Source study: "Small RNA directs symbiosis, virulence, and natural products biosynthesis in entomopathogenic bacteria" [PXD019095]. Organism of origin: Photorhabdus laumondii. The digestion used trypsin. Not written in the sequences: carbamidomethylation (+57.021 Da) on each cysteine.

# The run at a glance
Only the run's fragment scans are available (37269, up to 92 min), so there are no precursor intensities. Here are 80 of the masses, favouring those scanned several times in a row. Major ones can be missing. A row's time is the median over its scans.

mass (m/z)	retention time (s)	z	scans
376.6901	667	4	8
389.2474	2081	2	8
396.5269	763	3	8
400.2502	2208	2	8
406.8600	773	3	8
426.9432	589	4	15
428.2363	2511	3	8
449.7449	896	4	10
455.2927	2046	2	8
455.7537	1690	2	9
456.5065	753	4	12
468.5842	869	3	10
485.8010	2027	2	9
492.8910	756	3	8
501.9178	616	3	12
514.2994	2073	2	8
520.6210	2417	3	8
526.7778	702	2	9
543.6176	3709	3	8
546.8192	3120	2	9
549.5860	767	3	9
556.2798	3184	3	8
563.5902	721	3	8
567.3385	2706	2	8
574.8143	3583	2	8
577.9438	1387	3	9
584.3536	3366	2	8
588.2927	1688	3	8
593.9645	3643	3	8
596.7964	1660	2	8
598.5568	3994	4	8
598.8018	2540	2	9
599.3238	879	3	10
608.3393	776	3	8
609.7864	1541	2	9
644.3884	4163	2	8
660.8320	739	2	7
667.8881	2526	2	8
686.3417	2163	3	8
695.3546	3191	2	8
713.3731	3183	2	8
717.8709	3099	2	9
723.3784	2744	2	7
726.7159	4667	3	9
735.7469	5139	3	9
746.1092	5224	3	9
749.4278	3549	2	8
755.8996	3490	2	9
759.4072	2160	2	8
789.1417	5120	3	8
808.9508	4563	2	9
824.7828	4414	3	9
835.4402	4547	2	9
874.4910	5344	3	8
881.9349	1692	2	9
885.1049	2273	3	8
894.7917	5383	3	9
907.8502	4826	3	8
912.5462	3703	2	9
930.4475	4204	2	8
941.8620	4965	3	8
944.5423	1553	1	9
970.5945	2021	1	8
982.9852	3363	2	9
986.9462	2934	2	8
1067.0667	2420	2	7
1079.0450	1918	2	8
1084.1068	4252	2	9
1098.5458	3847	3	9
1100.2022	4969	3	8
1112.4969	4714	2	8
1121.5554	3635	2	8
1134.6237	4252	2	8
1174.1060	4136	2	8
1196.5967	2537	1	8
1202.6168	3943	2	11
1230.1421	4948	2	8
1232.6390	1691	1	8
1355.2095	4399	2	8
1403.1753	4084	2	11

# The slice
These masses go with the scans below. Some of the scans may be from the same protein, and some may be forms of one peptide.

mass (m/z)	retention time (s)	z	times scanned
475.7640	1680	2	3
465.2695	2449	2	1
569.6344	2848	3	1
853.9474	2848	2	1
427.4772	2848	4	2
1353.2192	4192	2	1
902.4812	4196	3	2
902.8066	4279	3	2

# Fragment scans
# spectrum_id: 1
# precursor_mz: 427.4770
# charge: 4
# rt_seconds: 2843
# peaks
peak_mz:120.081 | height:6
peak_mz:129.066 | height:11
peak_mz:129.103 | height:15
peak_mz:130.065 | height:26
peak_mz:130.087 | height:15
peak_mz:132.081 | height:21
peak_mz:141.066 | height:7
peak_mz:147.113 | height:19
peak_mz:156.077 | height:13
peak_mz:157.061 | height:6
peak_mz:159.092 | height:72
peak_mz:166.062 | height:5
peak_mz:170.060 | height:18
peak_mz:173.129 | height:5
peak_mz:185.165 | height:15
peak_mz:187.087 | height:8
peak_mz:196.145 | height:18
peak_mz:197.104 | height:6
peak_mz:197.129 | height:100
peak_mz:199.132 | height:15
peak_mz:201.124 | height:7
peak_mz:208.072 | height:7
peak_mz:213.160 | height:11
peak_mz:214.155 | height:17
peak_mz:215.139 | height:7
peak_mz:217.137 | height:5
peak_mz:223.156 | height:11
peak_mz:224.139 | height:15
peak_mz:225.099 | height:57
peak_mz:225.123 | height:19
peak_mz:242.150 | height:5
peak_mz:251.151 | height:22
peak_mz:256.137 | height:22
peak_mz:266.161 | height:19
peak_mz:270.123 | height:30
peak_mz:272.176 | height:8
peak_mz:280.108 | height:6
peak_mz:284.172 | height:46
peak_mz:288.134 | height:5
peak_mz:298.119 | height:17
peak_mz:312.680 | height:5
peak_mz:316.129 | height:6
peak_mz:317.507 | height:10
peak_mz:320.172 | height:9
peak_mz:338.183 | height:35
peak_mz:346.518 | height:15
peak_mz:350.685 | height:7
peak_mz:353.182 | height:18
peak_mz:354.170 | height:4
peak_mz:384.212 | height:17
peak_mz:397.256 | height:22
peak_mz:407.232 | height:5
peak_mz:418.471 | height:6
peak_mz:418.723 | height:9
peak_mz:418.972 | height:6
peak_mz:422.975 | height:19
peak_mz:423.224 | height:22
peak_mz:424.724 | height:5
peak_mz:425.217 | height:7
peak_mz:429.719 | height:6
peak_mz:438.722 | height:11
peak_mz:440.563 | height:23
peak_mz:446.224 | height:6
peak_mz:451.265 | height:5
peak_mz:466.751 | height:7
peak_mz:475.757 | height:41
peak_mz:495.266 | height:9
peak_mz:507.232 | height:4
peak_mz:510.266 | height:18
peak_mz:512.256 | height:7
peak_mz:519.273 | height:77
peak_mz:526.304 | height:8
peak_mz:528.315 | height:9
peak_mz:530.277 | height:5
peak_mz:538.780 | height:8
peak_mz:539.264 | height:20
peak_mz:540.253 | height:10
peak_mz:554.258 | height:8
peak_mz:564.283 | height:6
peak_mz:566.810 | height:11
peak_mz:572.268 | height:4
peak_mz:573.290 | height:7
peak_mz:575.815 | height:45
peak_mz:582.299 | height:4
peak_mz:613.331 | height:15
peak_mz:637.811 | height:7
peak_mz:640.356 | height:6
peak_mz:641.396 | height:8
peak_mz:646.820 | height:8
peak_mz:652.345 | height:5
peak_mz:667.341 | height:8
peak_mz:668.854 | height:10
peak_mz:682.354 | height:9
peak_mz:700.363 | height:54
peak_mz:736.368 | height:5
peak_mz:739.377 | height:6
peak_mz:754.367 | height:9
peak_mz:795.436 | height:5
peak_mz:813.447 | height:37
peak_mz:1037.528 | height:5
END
Putative IDs:
  QLEWLSHISSEIHK	almost certain
Protein: Glutathione transferase GstA (gstA, A0A6L9JLU7)
Labelled peaks:
y1: 147.113
y2: 284.172
y3: 397.256
y3 2+: 199.132
y4: 526.304
y5: 613.331
y6: 700.363
y6 2+: 350.685
y7: 813.447
y7 2+: 407.232
y8 2+: 475.757
y8 3+: 317.507
y9 2+: 519.273
y9 3+: 346.518
y10 2+: 575.815
y10 3+: 384.212
y11 2+: 668.854
b2: 242.150
y1-H2O: 129.103
y1-NH3: 130.087
y2-H2O: 266.161
y6-H2O: 682.354
y7-H2O: 795.436
y8-H2O 2+: 466.751
y9-H2O 2+: 510.266
y10-H2O 2+: 566.810
b2-H2O: 224.139
b2-NH3: 225.123
b3-H2O: 353.182
b3-NH3: 354.170
b4-H2O: 539.264
b5-H2O: 652.345
b6-H2O: 739.377
b7-H2O 2+: 438.722
b8-H2O 2+: 495.266
b9-H2O 2+: 538.780
b10-H2O 2+: 582.299
b11-H2O 2+: 646.820
a2: 214.155
precursor-H2O 4+: 422.975
precursor-NH3 4+: 423.224
internal-LS-CO: 173.129
internal-SH-CO: 197.104
internal-LS: 201.124
internal-HI-CO: 223.156
internal-SH: 225.099
internal-HI: 251.151
internal-EW-CO: 288.134
internal-EW-H2O: 298.119
internal-EW: 316.129
internal-LSH-H2O: 320.172
internal-LSH: 338.183
internal-SHIS: 425.217
internal-LSHI: 451.265
imm W: 159.092

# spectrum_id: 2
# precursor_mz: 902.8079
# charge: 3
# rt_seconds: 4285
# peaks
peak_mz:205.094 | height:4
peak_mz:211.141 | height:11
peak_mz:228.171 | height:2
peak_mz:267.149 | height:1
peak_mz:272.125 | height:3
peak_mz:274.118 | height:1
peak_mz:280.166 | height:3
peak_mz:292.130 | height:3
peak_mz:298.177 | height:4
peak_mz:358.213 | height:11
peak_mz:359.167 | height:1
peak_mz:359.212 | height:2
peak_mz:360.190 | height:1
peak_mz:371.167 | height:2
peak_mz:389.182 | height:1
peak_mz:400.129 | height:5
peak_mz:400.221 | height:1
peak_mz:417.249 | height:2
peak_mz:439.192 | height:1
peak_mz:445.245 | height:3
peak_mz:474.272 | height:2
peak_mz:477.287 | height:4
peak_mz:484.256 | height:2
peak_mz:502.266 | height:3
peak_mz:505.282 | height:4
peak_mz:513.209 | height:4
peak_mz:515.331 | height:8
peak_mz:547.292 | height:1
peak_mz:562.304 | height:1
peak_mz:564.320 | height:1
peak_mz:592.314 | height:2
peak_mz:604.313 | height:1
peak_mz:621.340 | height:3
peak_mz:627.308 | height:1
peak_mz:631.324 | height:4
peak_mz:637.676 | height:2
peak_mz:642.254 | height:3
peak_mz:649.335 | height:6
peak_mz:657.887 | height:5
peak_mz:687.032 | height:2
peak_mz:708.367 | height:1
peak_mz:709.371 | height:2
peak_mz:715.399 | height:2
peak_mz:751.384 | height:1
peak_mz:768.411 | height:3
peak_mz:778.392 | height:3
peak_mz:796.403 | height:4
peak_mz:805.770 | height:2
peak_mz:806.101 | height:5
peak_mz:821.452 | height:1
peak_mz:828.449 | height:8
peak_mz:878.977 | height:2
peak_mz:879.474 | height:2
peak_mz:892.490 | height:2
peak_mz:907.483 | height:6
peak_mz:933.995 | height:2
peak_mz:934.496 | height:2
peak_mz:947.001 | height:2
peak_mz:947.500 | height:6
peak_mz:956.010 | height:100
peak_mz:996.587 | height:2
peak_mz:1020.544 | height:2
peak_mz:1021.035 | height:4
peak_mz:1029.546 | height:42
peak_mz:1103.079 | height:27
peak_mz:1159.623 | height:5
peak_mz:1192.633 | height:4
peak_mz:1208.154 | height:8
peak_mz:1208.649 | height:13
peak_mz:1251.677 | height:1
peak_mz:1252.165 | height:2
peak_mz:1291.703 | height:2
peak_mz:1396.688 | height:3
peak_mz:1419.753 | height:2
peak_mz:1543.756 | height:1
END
Putative IDs:
  GFSPLFFPGTPENYRPVAVN[+0.9840]NLLR	more likely than not
  GFSPLFFPGTPEN[+0.9840]YRPVAVNNLLR	less likely
Protein: Glutathione transferase GstA (gstA, A0A6L9JLU7)
Labelled peaks (first sequence):
y4: 515.331
y9: 996.587
y12 2+: 715.399
y14 2+: 828.449
y15 2+: 878.977
y16 2+: 907.483
y17 2+: 956.010
y18 2+: 1029.546
y19 2+: 1103.079
y20 2+: 1159.623
y21 2+: 1208.154
y21 3+: 805.770
b3: 292.130
b4: 389.182
b5: 502.266
b6: 649.335
b7: 796.403
y17-H2O 2+: 947.001
y17-NH3 2+: 947.500
y18-H2O 2+: 1020.544
y18-NH3 2+: 1021.035
b3-H2O: 274.118
b5-H2O: 484.256
b6-H2O: 631.324
b7-H2O: 778.392
a5: 474.272
a6: 621.340
a7: 768.411
internal-PL: 211.141
internal-SPL-H2O: 280.166
internal-SPL: 298.177
internal-PLF: 358.213
internal-FSPL: 445.245
internal-PLFF: 505.282
internal-PLF iso1: 359.212
y21 3+ iso1: 806.101
y15 2+ iso1: 879.474
y21 2+ iso1: 1208.649

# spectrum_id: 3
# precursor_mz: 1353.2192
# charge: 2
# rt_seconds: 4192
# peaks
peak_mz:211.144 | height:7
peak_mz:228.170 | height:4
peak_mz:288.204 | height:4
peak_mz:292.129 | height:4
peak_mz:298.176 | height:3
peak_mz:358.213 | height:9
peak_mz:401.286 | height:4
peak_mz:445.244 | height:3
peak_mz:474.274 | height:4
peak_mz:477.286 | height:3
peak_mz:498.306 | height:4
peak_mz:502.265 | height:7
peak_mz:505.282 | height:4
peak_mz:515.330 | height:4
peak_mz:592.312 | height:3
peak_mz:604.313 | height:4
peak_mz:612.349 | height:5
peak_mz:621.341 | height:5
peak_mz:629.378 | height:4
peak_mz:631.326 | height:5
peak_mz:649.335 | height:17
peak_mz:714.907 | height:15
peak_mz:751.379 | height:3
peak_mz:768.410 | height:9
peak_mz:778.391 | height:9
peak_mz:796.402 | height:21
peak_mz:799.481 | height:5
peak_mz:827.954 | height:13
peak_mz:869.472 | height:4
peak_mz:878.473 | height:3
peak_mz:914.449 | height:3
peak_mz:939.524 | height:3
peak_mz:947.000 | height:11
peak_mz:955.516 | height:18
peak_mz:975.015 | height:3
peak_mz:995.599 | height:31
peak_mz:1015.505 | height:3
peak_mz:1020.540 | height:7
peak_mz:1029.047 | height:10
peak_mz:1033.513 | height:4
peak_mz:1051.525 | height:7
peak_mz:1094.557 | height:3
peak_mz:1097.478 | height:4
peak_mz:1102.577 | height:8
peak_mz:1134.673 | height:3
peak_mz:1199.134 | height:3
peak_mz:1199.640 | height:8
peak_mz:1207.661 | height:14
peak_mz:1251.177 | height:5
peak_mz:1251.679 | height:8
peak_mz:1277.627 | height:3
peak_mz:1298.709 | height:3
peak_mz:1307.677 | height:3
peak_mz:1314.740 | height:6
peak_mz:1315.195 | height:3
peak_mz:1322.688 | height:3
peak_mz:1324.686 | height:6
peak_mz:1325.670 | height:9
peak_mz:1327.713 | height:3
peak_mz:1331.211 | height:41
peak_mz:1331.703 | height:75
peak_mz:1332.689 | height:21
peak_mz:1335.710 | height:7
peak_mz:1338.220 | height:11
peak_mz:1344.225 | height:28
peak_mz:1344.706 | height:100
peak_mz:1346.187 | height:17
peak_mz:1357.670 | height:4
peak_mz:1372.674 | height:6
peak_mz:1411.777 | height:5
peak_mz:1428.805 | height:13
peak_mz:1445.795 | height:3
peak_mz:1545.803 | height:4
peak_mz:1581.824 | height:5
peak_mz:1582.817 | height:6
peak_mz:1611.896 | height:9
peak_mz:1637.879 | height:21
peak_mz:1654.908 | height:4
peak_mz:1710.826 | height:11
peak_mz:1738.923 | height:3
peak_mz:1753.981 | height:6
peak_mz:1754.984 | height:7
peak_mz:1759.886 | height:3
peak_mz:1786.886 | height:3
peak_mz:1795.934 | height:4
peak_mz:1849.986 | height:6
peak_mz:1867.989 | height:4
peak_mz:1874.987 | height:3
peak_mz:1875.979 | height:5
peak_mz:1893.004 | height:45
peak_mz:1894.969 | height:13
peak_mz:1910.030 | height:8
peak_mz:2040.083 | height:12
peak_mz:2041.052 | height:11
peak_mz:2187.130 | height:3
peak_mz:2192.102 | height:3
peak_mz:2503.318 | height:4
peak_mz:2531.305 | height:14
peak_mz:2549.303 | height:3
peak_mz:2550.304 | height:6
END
Putative IDs:
  GFSPLFFPGTPENYRPVAVNNLLR	almost certain
Protein: Glutathione transferase GstA (gstA, A0A6L9JLU7)
Labelled peaks:
y2: 288.204
y3: 401.286
y4: 515.330
y5: 629.378
y7: 799.481
y9: 995.599
y12: 1428.805
y12 2+: 714.907
y14: 1654.908
y14 2+: 827.954
y15 2+: 878.473
y17: 1910.030
y17 2+: 955.516
y18 2+: 1029.047
y19 2+: 1102.577
y21 2+: 1207.661
y22 2+: 1251.177
y23 2+: 1324.686
b3: 292.129
b5: 502.265
b6: 649.335
b7: 796.402
b10: 1051.525
b12: 1277.627
b15: 1710.826
b23: 2531.305
y4-NH3: 498.306
y5-NH3: 612.349
y10-NH3: 1134.673
y12-NH3: 1411.777
y14-NH3: 1637.879
y15-NH3: 1738.923
y15-H2O 2+: 869.472
y16-NH3: 1795.934
y17-NH3: 1893.004
y17-NH3 2+: 947.000
y18-NH3: 2040.083
y18-NH3 2+: 1020.540
y19-NH3: 2187.130
y21-NH3 2+: 1199.134
b6-H2O: 631.326
b7-H2O: 778.391
b10-H2O: 1033.513
a5: 474.274
a6: 621.341
a7: 768.410
a23: 2503.318
precursor-H2O 2+: 1344.225
precursor-NH3 2+: 1344.706
internal-PL: 211.144
internal-SPL: 298.176
internal-PLF: 358.213
internal-FSPL: 445.244
internal-PLFF: 505.282
y21-NH3 2+ iso1: 1199.640
y22 2+ iso1: 1251.679

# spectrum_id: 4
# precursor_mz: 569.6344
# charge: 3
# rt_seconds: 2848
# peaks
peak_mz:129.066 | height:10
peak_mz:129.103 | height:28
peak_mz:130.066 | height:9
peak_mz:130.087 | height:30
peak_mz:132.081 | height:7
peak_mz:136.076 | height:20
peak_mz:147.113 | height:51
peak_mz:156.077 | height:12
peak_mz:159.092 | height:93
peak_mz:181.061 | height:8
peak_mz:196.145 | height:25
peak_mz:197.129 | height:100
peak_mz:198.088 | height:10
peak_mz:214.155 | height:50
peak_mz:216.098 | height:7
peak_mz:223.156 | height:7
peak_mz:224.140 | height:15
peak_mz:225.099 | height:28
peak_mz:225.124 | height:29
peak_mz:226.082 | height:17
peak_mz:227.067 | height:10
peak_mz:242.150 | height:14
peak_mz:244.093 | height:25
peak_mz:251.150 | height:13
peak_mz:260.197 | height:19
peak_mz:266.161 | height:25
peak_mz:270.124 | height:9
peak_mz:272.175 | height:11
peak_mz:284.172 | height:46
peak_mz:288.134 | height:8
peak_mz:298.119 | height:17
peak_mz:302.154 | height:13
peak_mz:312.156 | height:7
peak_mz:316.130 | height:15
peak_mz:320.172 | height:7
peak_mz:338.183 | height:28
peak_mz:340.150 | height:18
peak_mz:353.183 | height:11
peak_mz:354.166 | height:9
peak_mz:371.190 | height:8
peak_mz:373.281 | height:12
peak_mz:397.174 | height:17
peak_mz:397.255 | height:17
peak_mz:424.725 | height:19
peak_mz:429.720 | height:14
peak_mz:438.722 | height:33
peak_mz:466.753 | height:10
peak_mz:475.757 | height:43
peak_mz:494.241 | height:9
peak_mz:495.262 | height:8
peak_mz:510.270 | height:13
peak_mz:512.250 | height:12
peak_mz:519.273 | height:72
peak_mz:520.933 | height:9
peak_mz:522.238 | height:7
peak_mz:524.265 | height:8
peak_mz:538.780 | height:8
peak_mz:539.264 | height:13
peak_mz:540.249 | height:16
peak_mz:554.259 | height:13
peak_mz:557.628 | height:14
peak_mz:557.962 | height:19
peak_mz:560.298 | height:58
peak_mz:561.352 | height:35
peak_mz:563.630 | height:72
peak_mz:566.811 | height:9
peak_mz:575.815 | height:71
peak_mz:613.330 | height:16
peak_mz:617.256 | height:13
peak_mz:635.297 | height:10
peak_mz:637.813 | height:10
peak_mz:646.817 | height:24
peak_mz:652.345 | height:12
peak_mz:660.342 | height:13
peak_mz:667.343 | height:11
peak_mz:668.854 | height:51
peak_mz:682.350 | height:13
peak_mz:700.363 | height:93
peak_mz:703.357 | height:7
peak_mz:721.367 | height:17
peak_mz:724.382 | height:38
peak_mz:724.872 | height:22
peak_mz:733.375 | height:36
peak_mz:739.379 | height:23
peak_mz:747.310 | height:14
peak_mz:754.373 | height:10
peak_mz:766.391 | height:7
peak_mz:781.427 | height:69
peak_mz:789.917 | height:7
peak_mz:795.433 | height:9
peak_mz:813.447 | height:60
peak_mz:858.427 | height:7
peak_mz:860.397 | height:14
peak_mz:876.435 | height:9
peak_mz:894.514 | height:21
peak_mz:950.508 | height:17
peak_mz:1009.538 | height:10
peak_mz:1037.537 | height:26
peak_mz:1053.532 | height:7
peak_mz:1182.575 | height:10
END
Same neutral mass as scan 1, at another charge and at about the same time. Shared peaks include that scan's y3, y5, y6, y7, y8 2+, y9 2+, y10 2+ and y11 2+.
Putative IDs:
  QLEWLSHISSEIHK	almost certain
Protein: Glutathione transferase GstA (gstA, A0A6L9JLU7)
Labelled peaks:
y1: 147.113
y2: 284.172
y3: 397.255
y5: 613.330
y6: 700.363
y7: 813.447
y8: 950.508
y8 2+: 475.757
y9: 1037.537
y9 2+: 519.273
y10 2+: 575.815
y11 2+: 668.854
y12 2+: 733.375
y13 2+: 789.917
b2: 242.150
b3: 371.190
y1-H2O: 129.103
y1-NH3: 130.087
y2-H2O: 266.161
y6-H2O: 682.350
y7-H2O: 795.433
y8-H2O 2+: 466.753
y9-H2O 2+: 510.270
y10-H2O 2+: 566.811
y11-NH3 2+: 660.342
b2-H2O: 224.140
b2-NH3: 225.124
b3-H2O: 353.183
b3-NH3: 354.166
b4-H2O: 539.264
b4-NH3: 540.249
b5-H2O: 652.345
b6-H2O: 739.379
b7-H2O: 876.435
b7-H2O 2+: 438.722
b8-H2O 2+: 495.262
b9-H2O 2+: 538.780
b11-H2O 2+: 646.817
b12-H2O 2+: 703.357
a2: 214.155
precursor-H2O 3+: 563.630
internal-HI-CO: 223.156
internal-SH: 225.099
internal-HI: 251.150
internal-EW-CO: 288.134
internal-EW-H2O: 298.119
internal-EW: 316.130
internal-LSH-H2O: 320.172
internal-LSH: 338.183
internal-WLSH: 524.265
imm W: 159.092

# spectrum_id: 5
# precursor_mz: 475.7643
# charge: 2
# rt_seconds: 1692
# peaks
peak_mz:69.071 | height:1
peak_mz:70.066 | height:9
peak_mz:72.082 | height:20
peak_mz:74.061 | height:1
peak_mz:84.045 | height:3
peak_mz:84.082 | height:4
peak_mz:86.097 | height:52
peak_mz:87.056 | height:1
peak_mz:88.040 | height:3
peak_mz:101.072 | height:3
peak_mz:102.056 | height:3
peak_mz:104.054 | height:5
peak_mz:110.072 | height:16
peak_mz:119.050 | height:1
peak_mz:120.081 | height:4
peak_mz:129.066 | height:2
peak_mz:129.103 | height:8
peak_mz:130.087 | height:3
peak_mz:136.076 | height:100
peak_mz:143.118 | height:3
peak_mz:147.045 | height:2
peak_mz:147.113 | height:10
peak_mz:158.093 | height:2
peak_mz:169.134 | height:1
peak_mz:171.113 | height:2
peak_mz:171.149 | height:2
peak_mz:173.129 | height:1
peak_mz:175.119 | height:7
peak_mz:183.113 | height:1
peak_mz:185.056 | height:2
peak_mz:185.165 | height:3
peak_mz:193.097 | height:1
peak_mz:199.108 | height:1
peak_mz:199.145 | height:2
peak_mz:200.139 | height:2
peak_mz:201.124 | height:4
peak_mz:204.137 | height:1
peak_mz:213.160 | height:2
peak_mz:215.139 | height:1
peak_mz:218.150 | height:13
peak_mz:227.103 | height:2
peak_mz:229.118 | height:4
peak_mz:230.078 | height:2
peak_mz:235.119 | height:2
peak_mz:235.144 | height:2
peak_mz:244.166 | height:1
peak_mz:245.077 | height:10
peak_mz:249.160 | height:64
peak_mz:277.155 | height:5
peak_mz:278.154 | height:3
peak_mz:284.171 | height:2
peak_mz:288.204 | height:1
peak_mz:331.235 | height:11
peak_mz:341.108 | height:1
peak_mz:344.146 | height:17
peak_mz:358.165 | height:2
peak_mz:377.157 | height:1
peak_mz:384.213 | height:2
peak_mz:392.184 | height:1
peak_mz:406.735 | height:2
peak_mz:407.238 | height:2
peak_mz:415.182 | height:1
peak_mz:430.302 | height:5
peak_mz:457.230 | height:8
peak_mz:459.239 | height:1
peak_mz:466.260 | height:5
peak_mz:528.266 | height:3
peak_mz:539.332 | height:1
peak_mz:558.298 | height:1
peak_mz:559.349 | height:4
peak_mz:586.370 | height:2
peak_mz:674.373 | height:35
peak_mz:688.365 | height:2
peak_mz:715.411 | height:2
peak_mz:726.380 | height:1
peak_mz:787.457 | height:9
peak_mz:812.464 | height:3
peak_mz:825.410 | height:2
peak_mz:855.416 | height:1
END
Putative IDs:
  YIDEVLAK	almost certain
Protein: Glutathione transferase GstA (gstA, A0A6L9JLU7)
Labelled peaks:
y1: 147.113
y2: 218.150
y3: 331.235
y4: 430.302
y5: 559.349
y6: 674.373
y7: 787.457
b2: 277.155
b3: 392.184
y1-H2O: 129.103
y1-NH3: 130.087
y2-H2O: 200.139
y2-NH3: 201.124
a2: 249.160
internal-VL-CO: 185.165
internal-VL: 213.160
internal-ID: 229.118
internal-DE: 245.077
internal-DEV: 344.146
internal-IDE: 358.165
internal-IDEV: 457.230
imm V: 72.082
imm E-H2O: 84.045
imm K-NH3: 84.082
imm L/I: 86.097
imm D: 88.040
imm E: 102.056
imm Y: 136.076

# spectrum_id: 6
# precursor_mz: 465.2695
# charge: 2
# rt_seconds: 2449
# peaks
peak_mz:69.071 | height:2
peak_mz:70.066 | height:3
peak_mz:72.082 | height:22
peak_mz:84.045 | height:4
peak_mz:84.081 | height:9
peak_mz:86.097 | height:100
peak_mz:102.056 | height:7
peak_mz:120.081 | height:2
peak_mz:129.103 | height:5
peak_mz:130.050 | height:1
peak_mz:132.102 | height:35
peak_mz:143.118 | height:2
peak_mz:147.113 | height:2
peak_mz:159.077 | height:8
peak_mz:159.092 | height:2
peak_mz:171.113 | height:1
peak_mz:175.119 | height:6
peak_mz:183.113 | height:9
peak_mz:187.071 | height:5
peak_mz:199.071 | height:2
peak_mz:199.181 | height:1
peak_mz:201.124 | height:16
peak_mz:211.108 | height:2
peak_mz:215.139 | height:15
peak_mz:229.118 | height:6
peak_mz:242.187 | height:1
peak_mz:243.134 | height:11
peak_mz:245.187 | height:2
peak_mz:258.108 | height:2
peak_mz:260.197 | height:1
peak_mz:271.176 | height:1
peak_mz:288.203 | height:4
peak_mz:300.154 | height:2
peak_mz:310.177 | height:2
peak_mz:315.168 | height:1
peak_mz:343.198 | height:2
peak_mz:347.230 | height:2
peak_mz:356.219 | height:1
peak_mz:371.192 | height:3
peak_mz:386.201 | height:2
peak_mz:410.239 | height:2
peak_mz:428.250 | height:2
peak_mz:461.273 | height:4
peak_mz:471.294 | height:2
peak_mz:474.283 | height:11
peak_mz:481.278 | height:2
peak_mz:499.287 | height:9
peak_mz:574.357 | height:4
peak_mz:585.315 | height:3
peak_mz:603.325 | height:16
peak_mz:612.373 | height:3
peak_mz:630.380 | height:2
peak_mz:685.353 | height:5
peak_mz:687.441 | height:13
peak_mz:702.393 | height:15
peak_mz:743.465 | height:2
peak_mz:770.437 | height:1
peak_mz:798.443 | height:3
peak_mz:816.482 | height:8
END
Putative IDs:
  DALKAEGLI	almost certain
Protein: Glutathione transferase GstA (gstA, A0A6L9JLU7)
Labelled peaks:
y1: 132.102
y2: 245.187
y6: 630.380
y7: 743.465
b2: 187.071
b3: 300.154
b4: 428.250
b5: 499.287
b7: 685.353
b8: 798.443
y6-H2O: 612.373
b4-H2O: 410.239
b5-H2O: 481.278
a2: 159.077
a5: 471.294
a8: 770.437
internal-GL-CO: 143.118
internal-GL: 171.113
internal-LK: 242.187
internal-AEG: 258.108
internal-AEGL: 371.192
internal-KAEG: 386.201
imm E-H2O: 84.045
imm K-NH3: 84.081
imm L/I: 86.097
imm E: 102.056

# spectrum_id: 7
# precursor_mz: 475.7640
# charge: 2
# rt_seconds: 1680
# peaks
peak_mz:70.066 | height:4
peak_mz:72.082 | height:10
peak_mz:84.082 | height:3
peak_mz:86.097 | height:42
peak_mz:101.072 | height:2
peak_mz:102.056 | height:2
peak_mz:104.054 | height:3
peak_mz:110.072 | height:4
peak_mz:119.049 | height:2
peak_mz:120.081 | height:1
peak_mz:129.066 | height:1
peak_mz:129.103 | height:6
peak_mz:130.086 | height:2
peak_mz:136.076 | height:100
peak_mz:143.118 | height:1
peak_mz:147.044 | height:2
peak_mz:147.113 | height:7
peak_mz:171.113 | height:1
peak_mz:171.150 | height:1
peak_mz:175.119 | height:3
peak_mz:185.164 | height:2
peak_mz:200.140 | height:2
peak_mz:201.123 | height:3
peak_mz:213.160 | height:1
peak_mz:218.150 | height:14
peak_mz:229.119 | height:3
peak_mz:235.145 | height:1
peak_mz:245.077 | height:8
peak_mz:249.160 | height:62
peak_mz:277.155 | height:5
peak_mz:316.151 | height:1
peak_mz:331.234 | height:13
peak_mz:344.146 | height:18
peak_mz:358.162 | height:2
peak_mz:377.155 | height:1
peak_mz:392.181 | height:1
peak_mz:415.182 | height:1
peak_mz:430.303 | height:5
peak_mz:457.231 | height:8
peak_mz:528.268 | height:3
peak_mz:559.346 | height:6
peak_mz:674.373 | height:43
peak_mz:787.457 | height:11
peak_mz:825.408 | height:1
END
The same precursor as scan 5 and at about the same time. The peaks in common include that scan's b3, y1, y2, y3, y4, y5, y6 and y7.
Putative IDs:
  YIDEVLAK	almost certain
Protein: Glutathione transferase GstA (gstA, A0A6L9JLU7)
Labelled peaks:
y1: 147.113
y2: 218.150
y3: 331.234
y4: 430.303
y5: 559.346
y6: 674.373
y7: 787.457
b2: 277.155
b3: 392.181
y1-H2O: 129.103
y1-NH3: 130.086
y2-H2O: 200.140
y2-NH3: 201.123
a2: 249.160
internal-VL-CO: 185.164
internal-VL: 213.160
internal-ID: 229.119
internal-DE: 245.077
internal-DEV: 344.146
internal-IDE: 358.162
internal-IDEV: 457.231
imm V: 72.082
imm K-NH3: 84.082
imm L/I: 86.097
imm E: 102.056
imm Y: 136.076

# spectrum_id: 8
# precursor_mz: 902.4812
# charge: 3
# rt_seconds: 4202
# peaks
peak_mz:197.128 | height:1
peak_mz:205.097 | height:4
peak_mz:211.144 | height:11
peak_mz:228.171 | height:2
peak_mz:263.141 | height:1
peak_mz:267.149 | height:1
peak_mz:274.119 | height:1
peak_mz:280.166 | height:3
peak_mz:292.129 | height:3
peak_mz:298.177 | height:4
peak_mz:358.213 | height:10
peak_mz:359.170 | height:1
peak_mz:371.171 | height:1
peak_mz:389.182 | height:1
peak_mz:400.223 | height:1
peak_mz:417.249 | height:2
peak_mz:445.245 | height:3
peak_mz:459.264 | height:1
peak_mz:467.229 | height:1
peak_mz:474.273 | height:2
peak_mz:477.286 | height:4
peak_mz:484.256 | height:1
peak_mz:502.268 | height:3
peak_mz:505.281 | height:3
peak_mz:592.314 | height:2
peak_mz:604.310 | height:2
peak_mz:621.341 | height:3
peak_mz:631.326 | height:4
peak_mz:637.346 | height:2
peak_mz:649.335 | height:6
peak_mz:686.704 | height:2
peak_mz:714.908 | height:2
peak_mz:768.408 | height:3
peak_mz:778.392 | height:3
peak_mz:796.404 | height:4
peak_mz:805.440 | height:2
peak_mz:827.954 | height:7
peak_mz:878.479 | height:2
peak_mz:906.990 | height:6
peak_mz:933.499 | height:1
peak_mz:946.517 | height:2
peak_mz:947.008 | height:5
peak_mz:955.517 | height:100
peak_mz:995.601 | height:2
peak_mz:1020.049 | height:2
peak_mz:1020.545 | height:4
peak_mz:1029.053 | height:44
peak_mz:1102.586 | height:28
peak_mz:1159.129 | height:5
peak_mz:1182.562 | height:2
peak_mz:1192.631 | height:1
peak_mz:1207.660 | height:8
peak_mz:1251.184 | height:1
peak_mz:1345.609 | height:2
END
The same neutral mass as scan 3, in a different charge state and at about the same time. Shared peaks include scan 3's y9, y12 2+, y14 2+, y15 2+, y17 2+, y18 2+, y19 2+ and y21 2+.
Putative IDs:
  GFSPLFFPGTPENYRPVAVNNLLR	highly likely
Protein: Glutathione transferase GstA (gstA, A0A6L9JLU7)
Labelled peaks:
y9: 995.601
y12 2+: 714.908
y14 2+: 827.954
y15 2+: 878.479
y16 2+: 906.990
y17 2+: 955.517
y18 2+: 1029.053
y19 2+: 1102.586
y20 2+: 1159.129
y21 2+: 1207.660
y21 3+: 805.440
b2: 205.097
b3: 292.129
b4: 389.182
b5: 502.268
b6: 649.335
b7: 796.404
y17-H2O 2+: 946.517
y17-NH3 2+: 947.008
y18-H2O 2+: 1020.049
y18-NH3 2+: 1020.545
b3-H2O: 274.119
b4-H2O: 371.171
b5-H2O: 484.256
b6-H2O: 631.326
b7-H2O: 778.392
a5: 474.273
a6: 621.341
a7: 768.408
internal-PV: 197.128
internal-PL: 211.144
internal-SPL-H2O: 280.166
internal-SPL: 298.177
internal-PLF: 358.213
internal-FSPL: 445.245
internal-PLFF: 505.281

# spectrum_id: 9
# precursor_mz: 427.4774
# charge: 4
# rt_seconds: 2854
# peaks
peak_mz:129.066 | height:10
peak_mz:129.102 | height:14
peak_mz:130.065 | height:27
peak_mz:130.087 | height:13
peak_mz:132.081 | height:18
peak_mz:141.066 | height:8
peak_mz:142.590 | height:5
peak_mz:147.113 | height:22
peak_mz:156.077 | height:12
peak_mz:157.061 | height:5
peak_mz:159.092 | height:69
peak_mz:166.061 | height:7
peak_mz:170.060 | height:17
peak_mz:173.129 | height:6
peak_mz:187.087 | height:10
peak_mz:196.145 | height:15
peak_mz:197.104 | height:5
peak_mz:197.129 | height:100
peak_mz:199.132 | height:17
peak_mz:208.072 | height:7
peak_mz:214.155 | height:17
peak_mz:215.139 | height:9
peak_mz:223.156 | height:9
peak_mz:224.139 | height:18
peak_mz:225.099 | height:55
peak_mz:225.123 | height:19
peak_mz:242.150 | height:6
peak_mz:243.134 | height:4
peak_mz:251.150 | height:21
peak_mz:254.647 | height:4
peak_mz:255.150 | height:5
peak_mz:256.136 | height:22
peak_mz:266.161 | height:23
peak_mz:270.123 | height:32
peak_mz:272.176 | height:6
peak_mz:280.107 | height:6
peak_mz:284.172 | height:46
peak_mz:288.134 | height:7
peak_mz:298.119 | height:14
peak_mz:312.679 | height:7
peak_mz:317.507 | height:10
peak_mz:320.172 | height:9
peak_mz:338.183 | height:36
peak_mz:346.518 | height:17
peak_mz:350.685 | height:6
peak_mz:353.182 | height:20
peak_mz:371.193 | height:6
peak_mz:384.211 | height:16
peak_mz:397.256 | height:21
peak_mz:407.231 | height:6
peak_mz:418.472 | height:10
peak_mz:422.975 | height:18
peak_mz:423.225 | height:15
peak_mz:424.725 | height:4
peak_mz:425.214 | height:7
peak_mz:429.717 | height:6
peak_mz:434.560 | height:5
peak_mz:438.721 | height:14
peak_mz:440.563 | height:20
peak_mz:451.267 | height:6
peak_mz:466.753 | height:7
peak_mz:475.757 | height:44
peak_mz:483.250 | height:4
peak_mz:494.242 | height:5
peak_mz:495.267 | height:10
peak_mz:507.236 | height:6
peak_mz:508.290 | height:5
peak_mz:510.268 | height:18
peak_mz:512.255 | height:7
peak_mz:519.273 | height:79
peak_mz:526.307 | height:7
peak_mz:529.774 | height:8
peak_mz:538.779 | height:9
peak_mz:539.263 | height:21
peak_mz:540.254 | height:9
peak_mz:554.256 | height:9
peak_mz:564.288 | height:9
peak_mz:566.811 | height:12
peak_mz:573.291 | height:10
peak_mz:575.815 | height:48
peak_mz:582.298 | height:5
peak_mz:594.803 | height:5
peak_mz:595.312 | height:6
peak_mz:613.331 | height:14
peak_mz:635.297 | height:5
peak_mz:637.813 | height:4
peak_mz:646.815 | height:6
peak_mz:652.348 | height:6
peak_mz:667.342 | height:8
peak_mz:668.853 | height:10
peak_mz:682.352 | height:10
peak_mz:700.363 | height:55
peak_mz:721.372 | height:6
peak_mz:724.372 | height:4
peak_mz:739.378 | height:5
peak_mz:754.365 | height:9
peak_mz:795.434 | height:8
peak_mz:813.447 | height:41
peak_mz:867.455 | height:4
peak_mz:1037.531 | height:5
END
Same neutral mass as scan 4, in a different charge state and at about the same time. Shared peaks include scan 4's y5, y6, y7, y8 2+, y9, y9 2+, y10 2+ and y11 2+.
Putative IDs:
  QLEWLSHISSEIHK	almost certain
Protein: Glutathione transferase GstA (gstA, A0A6L9JLU7)
Labelled peaks:
y1: 147.113
y2: 284.172
y2 2+: 142.590
y3: 397.256
y3 2+: 199.132
y5: 613.331
y6: 700.363
y6 2+: 350.685
y7: 813.447
y7 2+: 407.231
y8 2+: 475.757
y8 3+: 317.507
y9: 1037.531
y9 2+: 519.273
y9 3+: 346.518
y10 2+: 575.815
y10 3+: 384.211
y11 2+: 668.853
b2: 242.150
b3: 371.193
y1-H2O: 129.102
y1-NH3: 130.087
y2-H2O: 266.161
y4-H2O: 508.290
y4-H2O 2+: 254.647
y6-H2O: 682.352
y7-H2O: 795.434
y8-H2O 2+: 466.753
y9-H2O 2+: 510.268
y10-H2O 2+: 566.811
y12-H2O 2+: 724.372
b2-H2O: 224.139
b2-NH3: 225.123
b3-H2O: 353.182
b4-H2O: 539.263
b5-H2O: 652.348
b6-H2O: 739.378
b7-H2O 2+: 438.721
b8-H2O 2+: 495.267
b9-H2O 2+: 538.779
b10-H2O 2+: 582.298
b11-H2O 2+: 646.815
a2: 214.155
precursor-H2O 4+: 422.975
precursor-NH3 4+: 423.225
internal-SH-CO: 197.104
internal-LE-CO: 215.139
internal-HI-CO: 223.156
internal-SH: 225.099
internal-LE: 243.134
internal-HI: 251.150
internal-LSH-H2O: 320.172
internal-LSH: 338.183
internal-SHIS: 425.214
internal-LSHI: 451.267
imm W: 159.092

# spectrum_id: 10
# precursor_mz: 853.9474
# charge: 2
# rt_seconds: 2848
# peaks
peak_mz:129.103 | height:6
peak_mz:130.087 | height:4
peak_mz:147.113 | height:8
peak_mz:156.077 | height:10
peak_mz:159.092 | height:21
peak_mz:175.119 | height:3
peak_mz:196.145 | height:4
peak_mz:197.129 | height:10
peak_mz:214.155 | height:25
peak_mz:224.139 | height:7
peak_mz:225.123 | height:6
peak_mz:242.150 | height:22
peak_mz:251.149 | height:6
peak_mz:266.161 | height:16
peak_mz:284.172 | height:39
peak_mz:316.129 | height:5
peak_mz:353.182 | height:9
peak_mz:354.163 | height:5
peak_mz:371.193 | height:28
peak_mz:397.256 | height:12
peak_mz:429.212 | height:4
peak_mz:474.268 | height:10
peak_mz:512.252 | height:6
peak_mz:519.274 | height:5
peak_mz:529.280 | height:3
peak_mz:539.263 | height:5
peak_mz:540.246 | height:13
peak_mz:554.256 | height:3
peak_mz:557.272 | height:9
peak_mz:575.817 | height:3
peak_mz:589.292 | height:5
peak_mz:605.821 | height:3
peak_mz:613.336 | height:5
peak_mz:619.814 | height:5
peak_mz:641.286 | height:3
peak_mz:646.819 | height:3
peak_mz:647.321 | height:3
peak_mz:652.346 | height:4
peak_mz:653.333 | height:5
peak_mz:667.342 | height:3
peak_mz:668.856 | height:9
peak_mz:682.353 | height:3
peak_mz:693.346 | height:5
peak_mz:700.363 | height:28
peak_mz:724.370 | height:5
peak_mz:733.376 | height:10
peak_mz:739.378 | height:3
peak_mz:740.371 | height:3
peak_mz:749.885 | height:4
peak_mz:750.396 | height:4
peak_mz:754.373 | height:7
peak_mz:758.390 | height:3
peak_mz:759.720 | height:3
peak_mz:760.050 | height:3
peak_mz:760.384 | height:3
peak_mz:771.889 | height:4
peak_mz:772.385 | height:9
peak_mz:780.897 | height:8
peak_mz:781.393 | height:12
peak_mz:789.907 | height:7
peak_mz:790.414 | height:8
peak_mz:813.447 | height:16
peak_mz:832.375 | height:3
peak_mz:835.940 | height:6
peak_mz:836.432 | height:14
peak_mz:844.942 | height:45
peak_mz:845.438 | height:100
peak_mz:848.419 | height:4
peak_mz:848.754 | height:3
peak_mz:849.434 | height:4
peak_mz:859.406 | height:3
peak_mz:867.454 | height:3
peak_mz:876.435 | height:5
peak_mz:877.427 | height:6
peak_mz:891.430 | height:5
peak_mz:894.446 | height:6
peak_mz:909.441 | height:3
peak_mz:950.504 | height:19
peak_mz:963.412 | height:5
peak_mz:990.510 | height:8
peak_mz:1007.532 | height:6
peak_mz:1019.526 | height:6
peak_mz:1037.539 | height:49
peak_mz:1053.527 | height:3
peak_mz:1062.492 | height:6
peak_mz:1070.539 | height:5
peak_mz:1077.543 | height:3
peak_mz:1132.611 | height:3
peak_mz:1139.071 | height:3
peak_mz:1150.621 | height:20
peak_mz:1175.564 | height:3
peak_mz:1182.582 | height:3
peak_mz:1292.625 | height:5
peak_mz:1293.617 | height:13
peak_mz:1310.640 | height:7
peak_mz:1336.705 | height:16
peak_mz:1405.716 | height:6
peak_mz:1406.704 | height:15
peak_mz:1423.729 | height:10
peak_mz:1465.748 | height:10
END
The same neutral mass as scan 9, in a different charge state and at about the same time. Recurring here: that scan's y3, y5, y6, y7, y9, y9 2+, y10 2+ and y11 2+.
Putative IDs:
  QLEWLSHISSEIHK	almost certain
Protein: Glutathione transferase GstA (gstA, A0A6L9JLU7)
Labelled peaks:
y1: 147.113
y2: 284.172
y3: 397.256
y5: 613.336
y6: 700.363
y7: 813.447
y8: 950.504
y9: 1037.539
y9 2+: 519.274
y10: 1150.621
y10 2+: 575.817
y11: 1336.705
y11 2+: 668.856
y12: 1465.748
y12 2+: 733.376
b2: 242.150
b3: 371.193
b4: 557.272
b7: 894.446
b8: 1007.532
b11: 1310.640
b12: 1423.729
b13 2+: 780.897
y1-H2O: 129.103
y1-NH3: 130.087
y2-H2O: 266.161
y6-H2O: 682.353
y9-H2O: 1019.526
y10-H2O: 1132.611
y12-H2O 2+: 724.370
b2-H2O: 224.139
b2-NH3: 225.123
b3-H2O: 353.182
b3-NH3: 354.163
b4-H2O: 539.263
b4-NH3: 540.246
b5-H2O: 652.346
b5-NH3: 653.333
b6-H2O: 739.378
b7-H2O: 876.435
b7-NH3: 877.427
b8-NH3: 990.510
b9-NH3: 1077.543
b11-H2O: 1292.625
b11-NH3: 1293.617
b11-H2O 2+: 646.819
b12-H2O: 1405.716
b12-NH3: 1406.704
b13-H2O 2+: 771.889
b13-NH3 2+: 772.385
a2: 214.155
a4: 529.280
precursor-H2O 2+: 844.942
precursor-NH3 2+: 845.438
internal-HI: 251.149
internal-EW: 316.129
internal-LEW: 429.212
imm W: 159.092
b11-H2O 2+ iso1: 647.321
b6-H2O iso1: 740.371
b13 2+ iso1: 781.393
Probably co-isolated: APDHGALRPWHFIVMQDDGIER, 3+, precursor 854.09. Ions: y1 175.119, y4 474.268, y5 589.292, y7 832.375, y8 963.412, y9 1062.492, y10 1175.564

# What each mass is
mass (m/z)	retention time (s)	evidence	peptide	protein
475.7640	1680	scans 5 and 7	YIDEVLAK	gstA
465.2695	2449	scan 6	DALKAEGLI	gstA
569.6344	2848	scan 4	QLEWLSHISSEIHK	gstA
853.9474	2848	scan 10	QLEWLSHISSEIHK	gstA
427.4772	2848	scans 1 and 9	QLEWLSHISSEIHK	gstA
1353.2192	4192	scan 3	GFSPLFFPGTPENYRPVAVNNLLR	gstA
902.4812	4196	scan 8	GFSPLFFPGTPENYRPVAVNNLLR	gstA
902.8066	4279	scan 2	GFSPLFFPGTPENYRPVAVN[+0.9840]NLLR (uncertain)	gstA

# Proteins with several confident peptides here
- Scans 1, 2, 3, 4, 5, 6, 7, 8, 9 and 10: 4 peptides of Glutathione transferase GstA (gstA, A0A6L9JLU7). These scans cover residues 94-131, 135-142 and 193-201 of its 201 residues.